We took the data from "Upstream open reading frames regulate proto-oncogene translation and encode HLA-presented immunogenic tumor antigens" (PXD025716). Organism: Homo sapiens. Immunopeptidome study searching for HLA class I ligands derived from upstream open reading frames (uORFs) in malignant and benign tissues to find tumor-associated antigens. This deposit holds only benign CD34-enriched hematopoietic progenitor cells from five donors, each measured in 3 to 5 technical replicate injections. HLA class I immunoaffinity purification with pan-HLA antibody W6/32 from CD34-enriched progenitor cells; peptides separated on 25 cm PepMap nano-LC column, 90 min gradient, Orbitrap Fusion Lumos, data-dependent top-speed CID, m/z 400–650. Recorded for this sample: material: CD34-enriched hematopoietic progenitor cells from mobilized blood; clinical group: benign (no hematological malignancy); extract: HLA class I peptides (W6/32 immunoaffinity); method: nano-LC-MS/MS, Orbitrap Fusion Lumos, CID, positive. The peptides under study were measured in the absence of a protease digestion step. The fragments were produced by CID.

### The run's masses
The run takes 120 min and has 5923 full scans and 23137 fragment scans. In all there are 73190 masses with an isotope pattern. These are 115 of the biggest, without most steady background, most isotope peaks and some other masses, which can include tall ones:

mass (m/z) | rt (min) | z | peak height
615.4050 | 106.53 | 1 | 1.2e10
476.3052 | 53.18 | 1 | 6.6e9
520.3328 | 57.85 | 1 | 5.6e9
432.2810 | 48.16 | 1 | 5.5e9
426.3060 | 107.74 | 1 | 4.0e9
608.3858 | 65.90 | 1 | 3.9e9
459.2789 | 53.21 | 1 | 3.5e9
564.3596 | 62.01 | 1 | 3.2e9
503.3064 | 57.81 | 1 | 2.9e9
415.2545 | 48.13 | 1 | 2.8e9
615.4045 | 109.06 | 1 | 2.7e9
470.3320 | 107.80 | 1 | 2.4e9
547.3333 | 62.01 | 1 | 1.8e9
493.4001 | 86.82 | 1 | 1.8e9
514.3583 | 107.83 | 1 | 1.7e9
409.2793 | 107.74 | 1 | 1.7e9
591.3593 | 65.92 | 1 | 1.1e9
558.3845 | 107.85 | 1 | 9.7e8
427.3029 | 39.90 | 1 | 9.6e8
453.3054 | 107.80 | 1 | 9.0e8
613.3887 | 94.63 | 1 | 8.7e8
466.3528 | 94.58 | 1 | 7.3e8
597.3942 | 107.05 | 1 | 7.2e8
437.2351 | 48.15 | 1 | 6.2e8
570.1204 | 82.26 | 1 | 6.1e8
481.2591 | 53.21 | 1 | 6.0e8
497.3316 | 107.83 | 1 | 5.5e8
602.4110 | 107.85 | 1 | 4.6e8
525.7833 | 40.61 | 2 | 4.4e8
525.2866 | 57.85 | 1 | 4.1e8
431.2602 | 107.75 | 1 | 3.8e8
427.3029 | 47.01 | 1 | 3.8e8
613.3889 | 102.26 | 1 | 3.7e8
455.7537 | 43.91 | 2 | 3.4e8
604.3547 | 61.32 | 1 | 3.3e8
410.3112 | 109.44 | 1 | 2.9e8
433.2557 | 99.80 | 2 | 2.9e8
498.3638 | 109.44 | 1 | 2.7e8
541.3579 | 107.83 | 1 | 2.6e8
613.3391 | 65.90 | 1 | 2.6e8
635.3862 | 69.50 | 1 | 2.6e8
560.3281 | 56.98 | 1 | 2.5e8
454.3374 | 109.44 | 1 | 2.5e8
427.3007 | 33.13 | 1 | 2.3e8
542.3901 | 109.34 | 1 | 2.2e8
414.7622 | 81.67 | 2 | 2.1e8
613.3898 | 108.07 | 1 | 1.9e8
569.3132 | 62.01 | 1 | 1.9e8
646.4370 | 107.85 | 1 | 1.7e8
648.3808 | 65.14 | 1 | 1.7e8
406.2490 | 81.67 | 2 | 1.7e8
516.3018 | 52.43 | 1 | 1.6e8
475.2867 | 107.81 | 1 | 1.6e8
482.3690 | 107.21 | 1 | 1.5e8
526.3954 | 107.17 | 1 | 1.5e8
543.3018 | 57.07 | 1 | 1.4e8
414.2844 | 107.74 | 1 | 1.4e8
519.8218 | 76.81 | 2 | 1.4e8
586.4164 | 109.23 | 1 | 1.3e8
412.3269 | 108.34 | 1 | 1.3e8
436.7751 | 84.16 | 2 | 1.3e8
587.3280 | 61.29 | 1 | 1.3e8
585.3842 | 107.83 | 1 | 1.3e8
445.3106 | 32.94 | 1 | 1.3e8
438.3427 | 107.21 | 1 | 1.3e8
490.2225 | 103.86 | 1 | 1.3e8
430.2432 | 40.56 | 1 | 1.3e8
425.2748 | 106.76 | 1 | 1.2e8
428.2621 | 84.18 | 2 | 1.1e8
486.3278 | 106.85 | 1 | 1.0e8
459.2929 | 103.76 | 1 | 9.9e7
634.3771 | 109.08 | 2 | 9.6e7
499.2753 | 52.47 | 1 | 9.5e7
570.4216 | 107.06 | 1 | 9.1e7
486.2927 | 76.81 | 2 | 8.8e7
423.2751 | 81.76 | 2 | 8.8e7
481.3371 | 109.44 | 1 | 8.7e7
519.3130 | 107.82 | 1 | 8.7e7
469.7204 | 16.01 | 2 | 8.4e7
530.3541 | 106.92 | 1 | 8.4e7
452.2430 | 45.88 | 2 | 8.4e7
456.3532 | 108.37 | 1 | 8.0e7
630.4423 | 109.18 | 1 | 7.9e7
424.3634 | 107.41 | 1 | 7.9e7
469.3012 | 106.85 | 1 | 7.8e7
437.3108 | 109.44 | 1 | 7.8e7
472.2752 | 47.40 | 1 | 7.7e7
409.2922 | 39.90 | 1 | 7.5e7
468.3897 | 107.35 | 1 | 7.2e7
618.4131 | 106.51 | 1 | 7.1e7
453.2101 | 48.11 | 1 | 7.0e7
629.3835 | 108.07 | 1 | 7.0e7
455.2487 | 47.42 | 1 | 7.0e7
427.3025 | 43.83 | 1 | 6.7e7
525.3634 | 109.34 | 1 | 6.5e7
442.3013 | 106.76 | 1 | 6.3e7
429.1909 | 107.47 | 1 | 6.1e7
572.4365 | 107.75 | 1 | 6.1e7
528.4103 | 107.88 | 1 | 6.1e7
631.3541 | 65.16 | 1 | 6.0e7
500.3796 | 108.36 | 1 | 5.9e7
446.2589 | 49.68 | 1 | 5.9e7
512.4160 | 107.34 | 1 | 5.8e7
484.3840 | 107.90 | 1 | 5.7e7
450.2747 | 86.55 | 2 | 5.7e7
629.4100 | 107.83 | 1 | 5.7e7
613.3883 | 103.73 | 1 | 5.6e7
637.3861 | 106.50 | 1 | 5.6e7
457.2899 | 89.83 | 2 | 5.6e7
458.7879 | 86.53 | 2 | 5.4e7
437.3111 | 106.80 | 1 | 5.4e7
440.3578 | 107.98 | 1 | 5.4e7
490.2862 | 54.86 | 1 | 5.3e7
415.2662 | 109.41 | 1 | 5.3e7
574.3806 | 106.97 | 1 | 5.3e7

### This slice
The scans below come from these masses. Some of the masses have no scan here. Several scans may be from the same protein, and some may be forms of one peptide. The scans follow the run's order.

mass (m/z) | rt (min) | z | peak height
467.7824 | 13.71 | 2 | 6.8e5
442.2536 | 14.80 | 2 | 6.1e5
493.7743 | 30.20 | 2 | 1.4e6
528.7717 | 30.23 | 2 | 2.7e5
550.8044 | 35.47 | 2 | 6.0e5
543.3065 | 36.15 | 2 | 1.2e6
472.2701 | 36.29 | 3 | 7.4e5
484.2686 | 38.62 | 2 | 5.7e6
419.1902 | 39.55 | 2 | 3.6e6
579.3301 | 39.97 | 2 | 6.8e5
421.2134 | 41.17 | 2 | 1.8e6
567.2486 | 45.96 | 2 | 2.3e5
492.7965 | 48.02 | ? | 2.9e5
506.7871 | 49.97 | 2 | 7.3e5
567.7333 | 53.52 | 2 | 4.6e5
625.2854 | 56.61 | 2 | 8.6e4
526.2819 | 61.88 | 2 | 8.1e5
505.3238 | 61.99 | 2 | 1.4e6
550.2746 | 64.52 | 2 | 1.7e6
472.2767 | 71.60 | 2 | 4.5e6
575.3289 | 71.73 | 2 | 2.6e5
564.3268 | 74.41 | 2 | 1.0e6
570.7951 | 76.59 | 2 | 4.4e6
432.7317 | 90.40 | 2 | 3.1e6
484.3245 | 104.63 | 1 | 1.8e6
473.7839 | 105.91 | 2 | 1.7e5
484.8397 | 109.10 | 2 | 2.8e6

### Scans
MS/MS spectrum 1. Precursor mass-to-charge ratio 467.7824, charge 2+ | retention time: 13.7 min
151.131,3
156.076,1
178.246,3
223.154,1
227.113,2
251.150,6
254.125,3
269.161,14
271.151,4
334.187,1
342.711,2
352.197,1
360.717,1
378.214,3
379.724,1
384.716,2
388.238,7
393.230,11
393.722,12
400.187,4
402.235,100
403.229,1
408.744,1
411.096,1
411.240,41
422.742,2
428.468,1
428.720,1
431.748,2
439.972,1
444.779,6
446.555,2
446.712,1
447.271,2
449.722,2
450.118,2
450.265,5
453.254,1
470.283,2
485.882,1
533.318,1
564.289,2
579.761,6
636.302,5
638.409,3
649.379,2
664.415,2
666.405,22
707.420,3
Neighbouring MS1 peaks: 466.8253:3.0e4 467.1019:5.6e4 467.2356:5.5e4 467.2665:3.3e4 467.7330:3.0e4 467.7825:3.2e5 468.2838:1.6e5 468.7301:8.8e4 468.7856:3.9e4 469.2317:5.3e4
Annotation:
251.150,y2-H2O
254.125,b2-NH3
269.161,y2
271.151,b2
334.187,int(PVH)
393.230,b7-H2O++
393.722,b7-NH3++
402.235,b7++
447.271,y4-H2O
453.254,b4-NH3
470.283,b4
638.409,a6
649.379,b6-NH3
664.415,y6
666.405,b6
Peptide call: NRAKPVHL - 0.99

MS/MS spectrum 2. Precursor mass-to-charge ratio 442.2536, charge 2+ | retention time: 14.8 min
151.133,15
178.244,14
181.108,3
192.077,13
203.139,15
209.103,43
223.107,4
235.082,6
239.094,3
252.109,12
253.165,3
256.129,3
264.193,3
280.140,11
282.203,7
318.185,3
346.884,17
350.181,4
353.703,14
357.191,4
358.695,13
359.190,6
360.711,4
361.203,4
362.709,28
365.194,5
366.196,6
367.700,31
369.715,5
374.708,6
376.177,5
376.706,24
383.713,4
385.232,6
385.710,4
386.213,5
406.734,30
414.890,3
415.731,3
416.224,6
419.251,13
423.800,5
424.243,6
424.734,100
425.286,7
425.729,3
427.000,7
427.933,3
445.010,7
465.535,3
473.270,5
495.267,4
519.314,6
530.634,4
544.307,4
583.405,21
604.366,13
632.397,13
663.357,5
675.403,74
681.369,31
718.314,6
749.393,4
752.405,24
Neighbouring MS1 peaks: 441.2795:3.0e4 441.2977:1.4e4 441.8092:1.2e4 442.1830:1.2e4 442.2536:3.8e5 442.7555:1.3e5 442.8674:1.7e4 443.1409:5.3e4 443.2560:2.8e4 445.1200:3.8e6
Annotation:
181.108,a2
203.139,y2
209.103,b2
280.140,b3
367.700,b8-H2O++
376.706,b8++
406.734,y8++
495.267,b5
604.366,y6
663.357,b7-H2O
675.403,y7
681.369,b7
752.405,b8
Peptide call: AHAKSSVAL - 0.99

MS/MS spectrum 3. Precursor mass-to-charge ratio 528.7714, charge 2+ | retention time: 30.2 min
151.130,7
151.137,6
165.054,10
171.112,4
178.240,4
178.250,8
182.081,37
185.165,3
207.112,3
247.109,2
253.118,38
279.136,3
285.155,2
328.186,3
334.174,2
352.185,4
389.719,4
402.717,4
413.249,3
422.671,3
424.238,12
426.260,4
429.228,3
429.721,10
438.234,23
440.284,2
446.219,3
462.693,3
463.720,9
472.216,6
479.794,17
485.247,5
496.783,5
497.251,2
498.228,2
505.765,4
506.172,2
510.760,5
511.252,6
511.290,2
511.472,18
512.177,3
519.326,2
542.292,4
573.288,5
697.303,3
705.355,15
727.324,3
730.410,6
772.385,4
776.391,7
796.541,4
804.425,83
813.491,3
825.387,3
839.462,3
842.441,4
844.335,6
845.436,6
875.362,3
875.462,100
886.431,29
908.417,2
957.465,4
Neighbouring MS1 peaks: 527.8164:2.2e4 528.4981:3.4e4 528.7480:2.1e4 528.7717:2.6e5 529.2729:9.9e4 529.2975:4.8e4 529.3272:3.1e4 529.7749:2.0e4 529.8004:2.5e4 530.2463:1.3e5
Annotation:
171.112,b2
182.081,y1
253.118,y2
285.155,b3
334.174,y3-H2O
352.185,y3
402.717,b7++
413.249,b4
429.228,b8-H2O++
429.721,b8-NH3++
438.234,b8++
542.292,b5
705.355,b6
772.385,y6
804.425,b7
875.462,b8
886.431,y7
957.465,y8
Peptide call: VANKEYVAY - 0.99

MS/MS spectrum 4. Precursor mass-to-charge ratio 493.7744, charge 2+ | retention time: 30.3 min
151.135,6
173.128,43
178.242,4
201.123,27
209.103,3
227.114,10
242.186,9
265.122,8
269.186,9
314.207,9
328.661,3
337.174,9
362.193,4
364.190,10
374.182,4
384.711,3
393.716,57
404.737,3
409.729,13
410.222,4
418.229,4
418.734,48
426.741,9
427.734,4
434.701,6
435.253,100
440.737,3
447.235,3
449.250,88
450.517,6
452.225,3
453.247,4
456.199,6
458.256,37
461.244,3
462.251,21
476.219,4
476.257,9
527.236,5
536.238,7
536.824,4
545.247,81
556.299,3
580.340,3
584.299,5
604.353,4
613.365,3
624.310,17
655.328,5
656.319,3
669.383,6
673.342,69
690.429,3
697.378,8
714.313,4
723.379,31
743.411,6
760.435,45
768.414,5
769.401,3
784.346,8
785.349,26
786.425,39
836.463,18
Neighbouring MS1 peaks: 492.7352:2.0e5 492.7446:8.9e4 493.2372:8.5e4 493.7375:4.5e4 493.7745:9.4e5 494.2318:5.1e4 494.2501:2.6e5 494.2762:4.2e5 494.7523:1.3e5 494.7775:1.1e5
Annotation:
173.128,a2
201.123,b2
209.103,y2-H2O
227.114,y2
242.186,int(IK)
314.207,b3
328.661,y6-NH3++
337.174,y6++
374.182,y3
393.716,y7++
440.737,b8-NH3++
447.235,int(KGNF)
449.250,b8++
456.199,int(GNFH)
545.247,y5
613.365,b6
656.319,y6-NH3
673.342,y6
743.411,b7-NH3
760.435,b7
769.401,y7-NH3
786.425,y7
Peptide call: SLIKGNFHA - 0.99

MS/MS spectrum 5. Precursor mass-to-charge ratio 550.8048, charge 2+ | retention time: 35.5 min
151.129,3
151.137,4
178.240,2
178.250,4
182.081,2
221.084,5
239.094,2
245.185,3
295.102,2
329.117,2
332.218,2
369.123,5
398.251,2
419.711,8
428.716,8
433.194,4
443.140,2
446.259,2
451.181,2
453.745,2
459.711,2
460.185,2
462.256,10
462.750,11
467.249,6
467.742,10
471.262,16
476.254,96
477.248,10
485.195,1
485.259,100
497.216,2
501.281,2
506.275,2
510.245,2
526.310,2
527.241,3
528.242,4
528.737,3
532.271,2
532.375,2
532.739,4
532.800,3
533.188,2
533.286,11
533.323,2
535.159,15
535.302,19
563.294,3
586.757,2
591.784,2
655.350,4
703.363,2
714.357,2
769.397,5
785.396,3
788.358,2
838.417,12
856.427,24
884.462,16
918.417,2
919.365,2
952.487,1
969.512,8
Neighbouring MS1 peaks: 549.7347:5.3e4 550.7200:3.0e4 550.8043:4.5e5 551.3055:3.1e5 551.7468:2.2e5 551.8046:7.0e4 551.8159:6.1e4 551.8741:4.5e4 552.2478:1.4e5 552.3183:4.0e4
Annotation:
245.185,y2
332.218,y3
398.251,b3
419.711,b7-H2O++
428.716,b7++
446.259,y4
476.254,b8-H2O++
485.259,b8++
526.310,b4
655.350,b5
703.363,y6
769.397,b6
838.417,b7-H2O
856.427,b7
952.487,b8-NH3
969.512,b8
Peptide call: RLQQENSIL - 0.99

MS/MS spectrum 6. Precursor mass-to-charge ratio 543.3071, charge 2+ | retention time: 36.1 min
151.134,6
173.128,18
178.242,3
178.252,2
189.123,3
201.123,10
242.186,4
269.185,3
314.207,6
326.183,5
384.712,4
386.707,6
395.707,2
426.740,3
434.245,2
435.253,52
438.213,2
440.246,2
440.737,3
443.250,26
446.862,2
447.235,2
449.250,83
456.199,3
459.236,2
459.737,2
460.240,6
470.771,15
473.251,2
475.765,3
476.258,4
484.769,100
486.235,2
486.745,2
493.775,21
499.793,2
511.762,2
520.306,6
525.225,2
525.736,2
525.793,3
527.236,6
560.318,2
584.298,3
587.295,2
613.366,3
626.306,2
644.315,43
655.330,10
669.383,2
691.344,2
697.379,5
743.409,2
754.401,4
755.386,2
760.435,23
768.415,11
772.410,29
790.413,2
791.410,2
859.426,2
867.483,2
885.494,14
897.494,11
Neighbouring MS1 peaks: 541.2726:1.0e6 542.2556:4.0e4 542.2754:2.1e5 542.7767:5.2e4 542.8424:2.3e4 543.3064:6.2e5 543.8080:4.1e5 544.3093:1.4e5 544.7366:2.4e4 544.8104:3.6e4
Compared with scan 4, this peptide measures about 99.07 Da heavier. Shared peaks include scan 4's b2, b3, b6, b7 and b8++. Shifted by that mass, divided by the ion's charge: scan 4's y2 to 326.183 (y3 here), y3 to 473.251 (y4 here), y5 to 644.315 (y6 here), y6 to 772.410 (y7 here), y6++ to 386.707 (y7++ here).
Annotation:
173.128,a2
189.123,y2
201.123,b2
242.186,int(IK)
314.207,b3
326.183,y3
386.707,y7++
440.246,b8-H2O++
440.737,b8-NH3++
443.250,y8++
447.235,int(KGNF)
449.250,b8++
456.199,int(GNFH)
473.251,y4
475.765,b9-H2O++
476.258,b9-NH3++
484.769,b9++
499.793,y9++
587.295,y5
613.366,b6
644.315,y6
743.409,b7-NH3
755.386,y7-NH3
760.435,b7
772.410,y7
885.494,y8
897.494,b8
Peptide call: SLIKGNFHAV - 0.99

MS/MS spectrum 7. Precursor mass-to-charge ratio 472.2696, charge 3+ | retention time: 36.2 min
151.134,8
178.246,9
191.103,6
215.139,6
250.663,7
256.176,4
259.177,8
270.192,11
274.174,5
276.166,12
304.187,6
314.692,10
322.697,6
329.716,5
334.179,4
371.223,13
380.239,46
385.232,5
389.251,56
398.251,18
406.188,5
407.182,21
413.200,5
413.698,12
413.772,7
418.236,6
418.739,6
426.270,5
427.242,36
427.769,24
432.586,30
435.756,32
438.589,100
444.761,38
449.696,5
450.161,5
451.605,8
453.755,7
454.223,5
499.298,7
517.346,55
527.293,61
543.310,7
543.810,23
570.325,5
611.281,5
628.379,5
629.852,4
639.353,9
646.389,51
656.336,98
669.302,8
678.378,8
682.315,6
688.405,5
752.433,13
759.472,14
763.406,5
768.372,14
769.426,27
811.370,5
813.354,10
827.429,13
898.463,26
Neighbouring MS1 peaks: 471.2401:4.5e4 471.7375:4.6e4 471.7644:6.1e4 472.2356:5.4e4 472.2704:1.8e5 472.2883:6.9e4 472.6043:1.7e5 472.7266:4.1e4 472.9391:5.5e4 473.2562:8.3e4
Annotation:
250.663,y4-NH3++
259.177,y4++
270.192,b2
276.166,y2
314.692,y5-H2O++
380.239,y6++
389.251,y3
398.251,b3
435.756,y7-H2O++
444.761,y7++
499.298,a4
517.346,y4
527.293,b4
570.325,b9++
628.379,y5-H2O
629.852,y10++
646.389,y5
656.336,b5
759.472,y6
769.426,b6
898.463,b7
Peptide call: RLQEELEKLRT - 0.99

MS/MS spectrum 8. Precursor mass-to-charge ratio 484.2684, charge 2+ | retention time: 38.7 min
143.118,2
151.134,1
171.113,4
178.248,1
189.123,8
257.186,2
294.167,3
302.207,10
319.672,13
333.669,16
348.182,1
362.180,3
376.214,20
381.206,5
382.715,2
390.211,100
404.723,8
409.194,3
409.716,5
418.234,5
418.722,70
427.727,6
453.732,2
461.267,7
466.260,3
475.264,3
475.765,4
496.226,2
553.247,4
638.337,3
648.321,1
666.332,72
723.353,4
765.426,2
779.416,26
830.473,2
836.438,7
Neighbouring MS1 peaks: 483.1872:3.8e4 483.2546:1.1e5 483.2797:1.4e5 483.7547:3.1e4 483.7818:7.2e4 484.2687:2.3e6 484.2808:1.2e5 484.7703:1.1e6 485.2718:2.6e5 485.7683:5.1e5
Annotation:
171.113,y2-H2O
189.123,y2
294.167,b2
302.207,y3
333.669,b6++
390.211,b7++
409.194,b3
409.716,b8-H2O++
418.722,b8++
475.264,precursor-H2O++
496.226,b4
553.247,b5
638.337,a6
648.321,b6-H2O
666.332,b6
779.416,b7
830.473,y8
836.438,b8
Peptide call: HRDSGILGL - 0.99

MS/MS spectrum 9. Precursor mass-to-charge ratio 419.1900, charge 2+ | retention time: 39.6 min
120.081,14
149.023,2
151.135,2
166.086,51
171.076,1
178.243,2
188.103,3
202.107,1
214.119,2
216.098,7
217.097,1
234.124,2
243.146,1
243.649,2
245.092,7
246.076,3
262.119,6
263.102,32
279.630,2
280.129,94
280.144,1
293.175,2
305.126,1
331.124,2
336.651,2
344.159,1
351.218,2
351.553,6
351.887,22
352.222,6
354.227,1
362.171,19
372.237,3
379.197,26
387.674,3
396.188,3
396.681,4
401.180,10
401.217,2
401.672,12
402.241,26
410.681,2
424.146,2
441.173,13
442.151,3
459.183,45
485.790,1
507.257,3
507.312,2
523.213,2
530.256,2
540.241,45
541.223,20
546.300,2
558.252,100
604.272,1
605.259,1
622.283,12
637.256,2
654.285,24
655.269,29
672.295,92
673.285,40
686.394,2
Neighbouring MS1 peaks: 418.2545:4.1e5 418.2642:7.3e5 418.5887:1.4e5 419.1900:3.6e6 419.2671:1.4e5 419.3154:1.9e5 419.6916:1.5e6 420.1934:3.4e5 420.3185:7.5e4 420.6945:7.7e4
Annotation:
120.081,imm. F
166.086,y1
188.103,a2
214.119,int(VN)
216.098,b2
262.119,y2-H2O
263.102,y2-NH3
280.129,y2
331.124,b3
362.171,y3-NH3
379.197,y3
410.681,precursor-NH3++
441.173,b5-H2O
459.183,b5
507.257,y5
530.256,a6
540.241,b6-H2O
541.223,b6-NH3
558.252,b6
604.272,y6-H2O
605.259,y6-NH3
622.283,y6
654.285,b7-H2O
655.269,b7-NH3
672.295,b7
Peptide call: NTDGAVNF - 0.99

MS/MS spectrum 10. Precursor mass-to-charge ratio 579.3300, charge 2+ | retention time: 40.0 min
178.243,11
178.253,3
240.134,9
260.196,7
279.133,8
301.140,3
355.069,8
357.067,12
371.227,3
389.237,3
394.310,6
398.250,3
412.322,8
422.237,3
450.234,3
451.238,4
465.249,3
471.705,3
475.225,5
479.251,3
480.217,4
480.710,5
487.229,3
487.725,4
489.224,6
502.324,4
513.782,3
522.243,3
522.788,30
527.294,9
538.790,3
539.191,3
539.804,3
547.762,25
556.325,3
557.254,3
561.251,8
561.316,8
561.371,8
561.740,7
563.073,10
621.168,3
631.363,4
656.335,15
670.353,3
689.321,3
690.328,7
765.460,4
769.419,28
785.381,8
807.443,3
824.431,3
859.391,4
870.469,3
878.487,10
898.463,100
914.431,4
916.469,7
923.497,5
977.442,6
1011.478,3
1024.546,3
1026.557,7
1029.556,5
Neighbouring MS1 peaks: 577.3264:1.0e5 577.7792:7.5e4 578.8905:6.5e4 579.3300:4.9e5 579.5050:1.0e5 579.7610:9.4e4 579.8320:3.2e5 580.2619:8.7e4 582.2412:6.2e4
Against scan 7, the neutral mass is about 257.14 Da lighter. Recurring here: that scan's b3, b4, b5, b6 and b7. Shifted by that mass: scan 7's y4 to 260.196 (y2 here), y5 to 389.237 (y3 here), y6 to 502.324 (y4 here).
Annotation:
260.196,y2
371.227,y3-H2O
389.237,y3
398.250,b3
502.324,y4
513.782,b8++
527.294,b4
631.363,y5
656.335,b5
769.419,b6
870.469,a7
898.463,b7
1026.557,b8
Peptide call: RLQEELEKL - 0.99

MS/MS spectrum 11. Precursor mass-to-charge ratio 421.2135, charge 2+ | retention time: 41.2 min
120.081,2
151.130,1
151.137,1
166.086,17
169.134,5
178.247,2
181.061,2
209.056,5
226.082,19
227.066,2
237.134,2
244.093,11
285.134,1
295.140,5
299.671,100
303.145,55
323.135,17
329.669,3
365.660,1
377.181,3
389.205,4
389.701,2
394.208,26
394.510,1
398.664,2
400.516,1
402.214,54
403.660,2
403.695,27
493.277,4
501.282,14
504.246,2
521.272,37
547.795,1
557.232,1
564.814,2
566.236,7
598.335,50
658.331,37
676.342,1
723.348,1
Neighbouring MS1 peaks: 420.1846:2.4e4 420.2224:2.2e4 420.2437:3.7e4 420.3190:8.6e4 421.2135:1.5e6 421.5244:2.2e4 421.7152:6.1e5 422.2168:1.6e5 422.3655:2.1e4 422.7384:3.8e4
Annotation: nothing assigned
Peptide call: no peptide assigned

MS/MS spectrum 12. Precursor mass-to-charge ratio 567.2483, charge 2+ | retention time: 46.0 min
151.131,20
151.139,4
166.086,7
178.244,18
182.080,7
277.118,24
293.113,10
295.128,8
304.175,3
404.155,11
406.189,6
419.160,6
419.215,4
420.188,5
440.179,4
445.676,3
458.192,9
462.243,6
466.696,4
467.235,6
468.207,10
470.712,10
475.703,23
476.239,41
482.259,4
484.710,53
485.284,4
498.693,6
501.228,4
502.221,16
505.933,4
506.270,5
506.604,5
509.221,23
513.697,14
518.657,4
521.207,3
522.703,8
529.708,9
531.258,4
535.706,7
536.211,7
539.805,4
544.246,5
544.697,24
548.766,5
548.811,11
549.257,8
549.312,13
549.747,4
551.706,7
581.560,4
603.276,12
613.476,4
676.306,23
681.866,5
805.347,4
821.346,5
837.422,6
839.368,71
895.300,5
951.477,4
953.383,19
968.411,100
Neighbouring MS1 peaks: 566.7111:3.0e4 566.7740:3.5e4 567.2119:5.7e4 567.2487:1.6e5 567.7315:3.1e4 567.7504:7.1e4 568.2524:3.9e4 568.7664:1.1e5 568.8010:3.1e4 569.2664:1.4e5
Annotation:
166.086,y1
277.118,y2-H2O
293.113,int(YE)
295.128,y2
304.175,b2
420.188,b7++
440.179,y3-H2O
458.192,y3
475.703,b8-H2O++
484.710,b8++
676.306,b6
839.368,b7
968.411,b8
Peptide call: FREDGAYEF - 0.99

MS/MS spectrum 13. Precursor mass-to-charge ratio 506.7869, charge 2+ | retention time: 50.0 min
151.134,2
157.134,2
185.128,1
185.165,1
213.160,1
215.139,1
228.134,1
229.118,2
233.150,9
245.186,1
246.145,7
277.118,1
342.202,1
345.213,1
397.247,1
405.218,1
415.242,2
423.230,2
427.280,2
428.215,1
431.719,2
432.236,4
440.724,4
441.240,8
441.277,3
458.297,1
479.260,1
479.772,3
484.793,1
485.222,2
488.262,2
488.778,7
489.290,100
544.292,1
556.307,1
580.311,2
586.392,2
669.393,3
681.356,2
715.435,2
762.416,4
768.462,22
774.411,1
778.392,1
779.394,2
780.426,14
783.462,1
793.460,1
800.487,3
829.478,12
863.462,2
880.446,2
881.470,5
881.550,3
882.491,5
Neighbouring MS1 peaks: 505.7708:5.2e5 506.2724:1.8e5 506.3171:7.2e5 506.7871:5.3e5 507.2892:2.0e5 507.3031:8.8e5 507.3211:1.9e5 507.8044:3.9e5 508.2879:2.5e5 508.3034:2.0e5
Annotation:
215.139,y2-H2O
233.150,y2
432.236,b8-H2O++
441.240,b8++
479.260,b4
580.311,b5
681.356,b6
762.416,b7-H2O
780.426,b7
863.462,b8-H2O
881.470,b8
Peptide call: EHVLTTVTL - 0.99
Probably mixed in: ALNEKLVNL (2+, m/z 507.30): b2 185.128, y2 246.145, y3 345.213, b4 428.215, y4 458.297, b5 556.307, y5 586.392, b6 669.393, y6 715.435, b7 768.462, y7 829.478

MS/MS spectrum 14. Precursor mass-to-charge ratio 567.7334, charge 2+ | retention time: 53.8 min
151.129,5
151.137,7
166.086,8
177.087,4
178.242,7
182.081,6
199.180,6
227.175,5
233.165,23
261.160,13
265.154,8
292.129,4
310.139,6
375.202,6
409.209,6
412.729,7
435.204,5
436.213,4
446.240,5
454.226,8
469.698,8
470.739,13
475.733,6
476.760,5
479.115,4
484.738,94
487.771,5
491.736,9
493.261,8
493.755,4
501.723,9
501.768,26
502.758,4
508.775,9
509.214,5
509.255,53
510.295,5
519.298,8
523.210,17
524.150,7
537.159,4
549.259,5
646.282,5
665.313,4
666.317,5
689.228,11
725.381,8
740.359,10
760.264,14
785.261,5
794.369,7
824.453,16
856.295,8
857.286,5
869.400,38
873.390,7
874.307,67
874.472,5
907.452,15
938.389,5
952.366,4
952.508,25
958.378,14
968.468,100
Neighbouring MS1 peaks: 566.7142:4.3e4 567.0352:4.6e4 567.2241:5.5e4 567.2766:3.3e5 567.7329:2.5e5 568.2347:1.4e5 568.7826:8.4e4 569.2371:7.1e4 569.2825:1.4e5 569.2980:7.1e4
Annotation: nothing assigned
Peptide call: not identified

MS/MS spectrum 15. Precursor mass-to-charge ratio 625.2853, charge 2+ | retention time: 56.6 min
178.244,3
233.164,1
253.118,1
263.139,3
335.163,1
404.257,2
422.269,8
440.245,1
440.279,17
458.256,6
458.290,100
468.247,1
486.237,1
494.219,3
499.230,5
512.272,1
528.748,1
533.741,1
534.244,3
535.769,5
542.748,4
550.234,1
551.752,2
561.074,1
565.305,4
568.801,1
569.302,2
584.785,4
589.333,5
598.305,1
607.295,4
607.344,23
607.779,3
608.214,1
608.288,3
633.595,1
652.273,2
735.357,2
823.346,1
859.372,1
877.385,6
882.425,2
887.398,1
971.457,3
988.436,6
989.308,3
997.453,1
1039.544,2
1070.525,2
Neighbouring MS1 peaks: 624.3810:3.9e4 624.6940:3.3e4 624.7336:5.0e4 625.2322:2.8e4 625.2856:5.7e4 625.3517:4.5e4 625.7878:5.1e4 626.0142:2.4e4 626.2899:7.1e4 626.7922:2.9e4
Annotation:
253.118,y2
494.219,y8-H2O++
499.230,b8++
533.741,b9-H2O++
542.748,b9++
551.752,y9++
652.273,y5
735.357,b6
859.372,y7-H2O
877.385,y7
882.425,b7
997.453,b8
Peptide call: FPQPQHFDSF - 0.90

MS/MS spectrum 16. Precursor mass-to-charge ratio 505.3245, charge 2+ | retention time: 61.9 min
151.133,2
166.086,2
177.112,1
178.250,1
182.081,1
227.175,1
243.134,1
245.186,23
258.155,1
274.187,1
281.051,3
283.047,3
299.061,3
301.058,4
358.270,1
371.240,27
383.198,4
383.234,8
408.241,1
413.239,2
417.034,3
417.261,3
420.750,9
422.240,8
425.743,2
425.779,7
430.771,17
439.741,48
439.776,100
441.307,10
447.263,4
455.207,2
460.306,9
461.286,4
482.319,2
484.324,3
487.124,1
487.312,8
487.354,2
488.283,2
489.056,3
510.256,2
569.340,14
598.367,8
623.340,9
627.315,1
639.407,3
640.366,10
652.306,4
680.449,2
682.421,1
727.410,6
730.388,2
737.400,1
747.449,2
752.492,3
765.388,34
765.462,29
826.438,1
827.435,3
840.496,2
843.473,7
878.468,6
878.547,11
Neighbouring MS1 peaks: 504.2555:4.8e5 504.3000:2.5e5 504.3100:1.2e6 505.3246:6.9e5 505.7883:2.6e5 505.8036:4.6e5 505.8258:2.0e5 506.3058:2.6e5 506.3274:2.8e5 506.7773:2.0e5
Annotation:
227.175,y2-H2O
245.186,y2
258.155,b2
371.240,b3
383.234,b7++
430.771,b8-H2O++
439.776,b8++
441.307,y4
569.340,b5
639.407,y6
747.449,b7-H2O
752.492,y7
765.462,b7
878.547,b8
Peptide call: TRLPTPVLL - 0.99
Probably mixed in: GLLENIPRV (2+, m/z 505.80): y2 274.187, b4 413.239, y4 484.324, y5 598.367, b6 640.366, y6 727.410, y7 840.496

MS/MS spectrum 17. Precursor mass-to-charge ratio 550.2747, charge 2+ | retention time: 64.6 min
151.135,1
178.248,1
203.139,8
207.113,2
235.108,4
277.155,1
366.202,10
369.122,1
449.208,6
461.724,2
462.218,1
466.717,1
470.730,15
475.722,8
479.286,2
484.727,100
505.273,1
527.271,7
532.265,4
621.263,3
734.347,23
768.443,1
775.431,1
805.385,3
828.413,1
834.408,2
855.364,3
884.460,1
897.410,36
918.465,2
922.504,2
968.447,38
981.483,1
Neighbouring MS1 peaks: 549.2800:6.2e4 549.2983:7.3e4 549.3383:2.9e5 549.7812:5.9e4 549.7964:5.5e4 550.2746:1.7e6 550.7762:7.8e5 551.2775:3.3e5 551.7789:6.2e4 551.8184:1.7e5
Annotation:
203.139,y2
207.113,int(FS-CO)
235.108,int(FS)
277.155,int(IY)
366.202,y3
449.208,b7++
475.722,b8-H2O++
479.286,y4
484.727,b8++
621.263,b5
734.347,b6
828.413,y7
897.410,b7
968.447,b8
Peptide call: DRFSDIYAL - 0.99

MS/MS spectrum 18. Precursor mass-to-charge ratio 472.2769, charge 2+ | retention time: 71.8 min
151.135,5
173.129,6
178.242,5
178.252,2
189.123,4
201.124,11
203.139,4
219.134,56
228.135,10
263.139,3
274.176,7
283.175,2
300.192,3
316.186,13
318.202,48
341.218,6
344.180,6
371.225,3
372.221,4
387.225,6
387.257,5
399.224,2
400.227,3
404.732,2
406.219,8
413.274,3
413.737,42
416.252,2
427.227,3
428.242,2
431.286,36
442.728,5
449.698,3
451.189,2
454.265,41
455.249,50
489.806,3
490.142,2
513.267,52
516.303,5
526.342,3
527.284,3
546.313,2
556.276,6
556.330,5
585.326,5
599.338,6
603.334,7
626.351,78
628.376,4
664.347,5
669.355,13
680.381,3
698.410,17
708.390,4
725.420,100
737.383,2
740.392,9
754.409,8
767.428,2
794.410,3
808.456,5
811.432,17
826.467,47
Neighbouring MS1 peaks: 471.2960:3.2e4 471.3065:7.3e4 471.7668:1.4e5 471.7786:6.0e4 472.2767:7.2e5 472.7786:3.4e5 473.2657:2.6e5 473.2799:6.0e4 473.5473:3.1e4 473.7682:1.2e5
Annotation:
201.124,y2-H2O
219.134,y2
228.135,b2
300.192,y3-H2O
318.202,y3
341.218,b3
399.224,int(IGDI)
413.274,y4-H2O
431.286,y4
513.267,b5
546.313,y5
585.326,y6-H2O
603.334,y6
626.351,b6
698.410,y7-H2O
708.390,b7-NH3
725.420,b7
808.456,b8-H2O
826.467,b8
Peptide call: VQIGDIVTV - 0.99
Probably mixed in: ALLDNNIGL (2+, m/z 471.77): y2 189.123, y4 416.252, b5 527.284, b7 754.409, b8 811.432

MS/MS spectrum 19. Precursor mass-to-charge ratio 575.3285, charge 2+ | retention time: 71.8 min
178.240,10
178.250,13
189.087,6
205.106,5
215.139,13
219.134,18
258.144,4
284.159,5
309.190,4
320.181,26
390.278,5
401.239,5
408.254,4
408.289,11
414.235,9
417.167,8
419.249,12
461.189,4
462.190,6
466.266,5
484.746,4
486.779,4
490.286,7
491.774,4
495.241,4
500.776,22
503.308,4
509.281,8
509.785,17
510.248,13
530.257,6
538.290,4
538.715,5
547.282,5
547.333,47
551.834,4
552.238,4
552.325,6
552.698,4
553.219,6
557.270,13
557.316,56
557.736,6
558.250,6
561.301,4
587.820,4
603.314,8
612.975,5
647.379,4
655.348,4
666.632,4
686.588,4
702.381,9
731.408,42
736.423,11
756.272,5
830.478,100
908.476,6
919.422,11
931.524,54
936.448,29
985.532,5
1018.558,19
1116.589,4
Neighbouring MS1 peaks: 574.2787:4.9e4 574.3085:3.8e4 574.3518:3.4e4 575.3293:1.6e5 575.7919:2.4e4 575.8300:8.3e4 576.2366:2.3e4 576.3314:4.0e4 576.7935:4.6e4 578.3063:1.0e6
Annotation:
189.087,int(TS)
219.134,y2
320.181,y3
401.239,y4-H2O
414.235,b4
419.249,y4
466.266,b9++
500.776,b10-H2O++
509.785,b10++
561.301,b5
731.408,b7
736.423,y7
830.478,b8
908.476,y9
931.524,b9
1018.558,b10
Peptide call: KIGDFGLVTSL - 0.99

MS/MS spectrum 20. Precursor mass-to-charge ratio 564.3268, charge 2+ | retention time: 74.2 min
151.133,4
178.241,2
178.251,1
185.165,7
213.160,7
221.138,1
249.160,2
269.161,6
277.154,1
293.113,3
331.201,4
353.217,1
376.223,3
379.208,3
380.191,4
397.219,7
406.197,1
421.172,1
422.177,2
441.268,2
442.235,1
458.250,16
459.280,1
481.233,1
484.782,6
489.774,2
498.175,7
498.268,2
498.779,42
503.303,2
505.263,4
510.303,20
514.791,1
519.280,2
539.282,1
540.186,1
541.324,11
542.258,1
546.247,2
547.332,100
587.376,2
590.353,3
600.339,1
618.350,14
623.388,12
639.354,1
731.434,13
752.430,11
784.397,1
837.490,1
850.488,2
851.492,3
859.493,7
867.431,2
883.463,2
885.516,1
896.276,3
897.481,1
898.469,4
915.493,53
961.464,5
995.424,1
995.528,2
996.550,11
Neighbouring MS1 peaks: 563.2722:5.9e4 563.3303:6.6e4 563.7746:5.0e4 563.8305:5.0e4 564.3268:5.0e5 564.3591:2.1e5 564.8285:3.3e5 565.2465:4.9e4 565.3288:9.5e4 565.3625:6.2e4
Annotation:
185.165,a2
213.160,b2
249.160,int(LY-CO)
269.161,y2
277.154,int(LY)
293.113,int(YE)
376.223,b3
379.208,y3-H2O
380.191,y3-NH3
397.219,y3
406.197,int(LYE)
458.250,y7++
489.774,b8-H2O++
498.779,b8++
505.263,b4
510.303,y4
514.791,y8++
519.280,int(LYEL)
590.353,a5
600.339,b5-H2O
618.350,b5
623.388,y5
731.434,b6
752.430,y6
859.493,b7
897.481,y7-H2O
898.469,y7-NH3
915.493,y7
996.550,b8
Peptide call: VLYELLQHI - 0.99

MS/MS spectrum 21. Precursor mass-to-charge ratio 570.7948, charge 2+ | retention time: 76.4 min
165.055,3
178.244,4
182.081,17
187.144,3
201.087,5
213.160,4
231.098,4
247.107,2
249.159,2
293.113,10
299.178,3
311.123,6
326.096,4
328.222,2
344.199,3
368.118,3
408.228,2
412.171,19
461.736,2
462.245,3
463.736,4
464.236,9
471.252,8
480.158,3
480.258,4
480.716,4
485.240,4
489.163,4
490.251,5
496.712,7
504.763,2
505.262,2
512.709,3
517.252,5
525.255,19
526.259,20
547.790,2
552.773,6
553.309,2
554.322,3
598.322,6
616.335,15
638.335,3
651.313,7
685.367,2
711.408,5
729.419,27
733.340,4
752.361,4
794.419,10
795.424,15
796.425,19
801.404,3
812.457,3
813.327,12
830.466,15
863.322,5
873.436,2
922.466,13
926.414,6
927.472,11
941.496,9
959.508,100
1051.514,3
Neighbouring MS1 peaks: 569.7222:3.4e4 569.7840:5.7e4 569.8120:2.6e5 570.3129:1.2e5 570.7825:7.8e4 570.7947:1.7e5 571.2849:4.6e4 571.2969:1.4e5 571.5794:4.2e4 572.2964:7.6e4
Annotation:
182.081,y1
231.098,int(TE)
293.113,y2-H2O
311.123,y2
328.222,int(IIT)
412.171,y3
485.240,b4-H2O
525.255,y4
598.322,b5-H2O
616.335,b5
638.335,y5
711.408,b6-H2O
729.419,b6
801.404,y6
812.457,b7-H2O
830.466,b7
941.496,b8-H2O
959.508,b8
Peptide call: EPIYIITEY - 0.99

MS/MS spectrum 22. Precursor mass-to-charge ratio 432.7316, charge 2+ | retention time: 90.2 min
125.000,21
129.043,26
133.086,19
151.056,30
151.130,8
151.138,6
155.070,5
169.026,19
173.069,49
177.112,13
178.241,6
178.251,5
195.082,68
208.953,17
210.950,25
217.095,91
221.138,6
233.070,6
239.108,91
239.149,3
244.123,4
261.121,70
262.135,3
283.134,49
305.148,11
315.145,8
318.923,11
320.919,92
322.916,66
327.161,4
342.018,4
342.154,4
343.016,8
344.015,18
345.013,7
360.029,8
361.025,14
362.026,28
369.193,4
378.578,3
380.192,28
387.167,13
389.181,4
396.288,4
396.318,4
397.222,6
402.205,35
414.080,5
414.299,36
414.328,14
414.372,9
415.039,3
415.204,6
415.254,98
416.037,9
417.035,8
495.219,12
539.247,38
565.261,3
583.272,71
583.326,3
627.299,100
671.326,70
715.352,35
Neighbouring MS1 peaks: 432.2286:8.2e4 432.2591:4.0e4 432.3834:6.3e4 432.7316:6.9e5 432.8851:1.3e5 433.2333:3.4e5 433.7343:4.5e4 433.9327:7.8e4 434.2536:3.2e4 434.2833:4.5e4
Annotation: nothing assigned
Peptide call: unidentified

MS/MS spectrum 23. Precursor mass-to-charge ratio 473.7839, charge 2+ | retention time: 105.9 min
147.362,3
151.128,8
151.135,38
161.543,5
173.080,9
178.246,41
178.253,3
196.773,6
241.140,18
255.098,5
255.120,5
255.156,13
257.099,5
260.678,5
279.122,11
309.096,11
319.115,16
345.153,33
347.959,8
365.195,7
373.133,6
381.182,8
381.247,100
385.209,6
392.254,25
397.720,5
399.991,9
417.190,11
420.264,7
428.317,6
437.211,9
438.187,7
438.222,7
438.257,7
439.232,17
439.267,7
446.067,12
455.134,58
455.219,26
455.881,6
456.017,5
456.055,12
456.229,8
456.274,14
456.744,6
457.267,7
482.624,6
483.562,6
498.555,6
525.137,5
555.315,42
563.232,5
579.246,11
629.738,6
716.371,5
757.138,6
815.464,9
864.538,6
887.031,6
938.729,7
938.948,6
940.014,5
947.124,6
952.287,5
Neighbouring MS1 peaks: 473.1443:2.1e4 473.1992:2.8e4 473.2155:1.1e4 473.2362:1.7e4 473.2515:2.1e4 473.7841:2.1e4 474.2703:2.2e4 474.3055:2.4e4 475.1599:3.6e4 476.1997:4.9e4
Annotation: nothing assigned
Peptide call: no reliable match

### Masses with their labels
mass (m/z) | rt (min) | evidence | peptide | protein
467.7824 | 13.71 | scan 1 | NRAKPVHL | EPSTI1
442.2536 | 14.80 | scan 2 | AHAKSSVAL | MED23
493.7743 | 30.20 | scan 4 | SLIKGNFHA | S100A8
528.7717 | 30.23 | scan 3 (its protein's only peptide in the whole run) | VANKEYVAY | ERGIC1 (rests on one peptide)
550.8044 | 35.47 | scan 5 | RLQQENSIL | RRBP1
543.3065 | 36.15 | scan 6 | SLIKGNFHAV | S100A8
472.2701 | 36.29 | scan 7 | RLQEELEKLRT | RRBP1
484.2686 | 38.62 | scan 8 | HRDSGILGL | WDR36
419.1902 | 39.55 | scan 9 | NTDGAVNF | S100A8
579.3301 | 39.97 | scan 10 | RLQEELEKL | RRBP1
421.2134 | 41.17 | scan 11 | no label | -
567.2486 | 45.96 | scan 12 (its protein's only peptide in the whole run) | FREDGAYEF | N4BP2L1 (rests on one peptide)
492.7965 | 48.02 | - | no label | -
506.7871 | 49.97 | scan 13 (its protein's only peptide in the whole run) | EHVLTTVTL | ATG9A (rests on one peptide)
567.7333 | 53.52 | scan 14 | no label | -
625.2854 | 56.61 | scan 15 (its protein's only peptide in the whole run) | FPQPQHFDSF | POGK (rests on one peptide)
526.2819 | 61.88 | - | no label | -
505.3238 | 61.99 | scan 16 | TRLPTPVLL | MMS19
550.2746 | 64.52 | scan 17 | DRFSDIYAL | CUL2
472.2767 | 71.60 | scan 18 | VQIGDIVTV | RPS11
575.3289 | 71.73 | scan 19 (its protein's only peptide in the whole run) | KIGDFGLVTSL | EIF2AK2 (rests on one peptide)
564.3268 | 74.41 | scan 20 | VLYELLQHI | ETV6
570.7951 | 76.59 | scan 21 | EPIYIITEY | LYN (or a close relative)
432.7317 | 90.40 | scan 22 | no label | -
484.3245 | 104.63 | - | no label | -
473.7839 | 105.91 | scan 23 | no label | -
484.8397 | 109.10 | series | likely a PEG-type polymer or detergent, one of a series with steps of C2H4O | -

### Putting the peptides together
- Scans 4, 6 and 9: 3 peptides of Protein S100-A8 (S100A8, P05109). These scans cover residues 20-29 and 61-68 of its 93 residues.
- Scans 5, 7 and 10: 3 peptides of Ribosome-binding protein 1 (RRBP1, Q9P2E9). These scans cover residues 797-805 and 1324-1334 of its 1410 residues.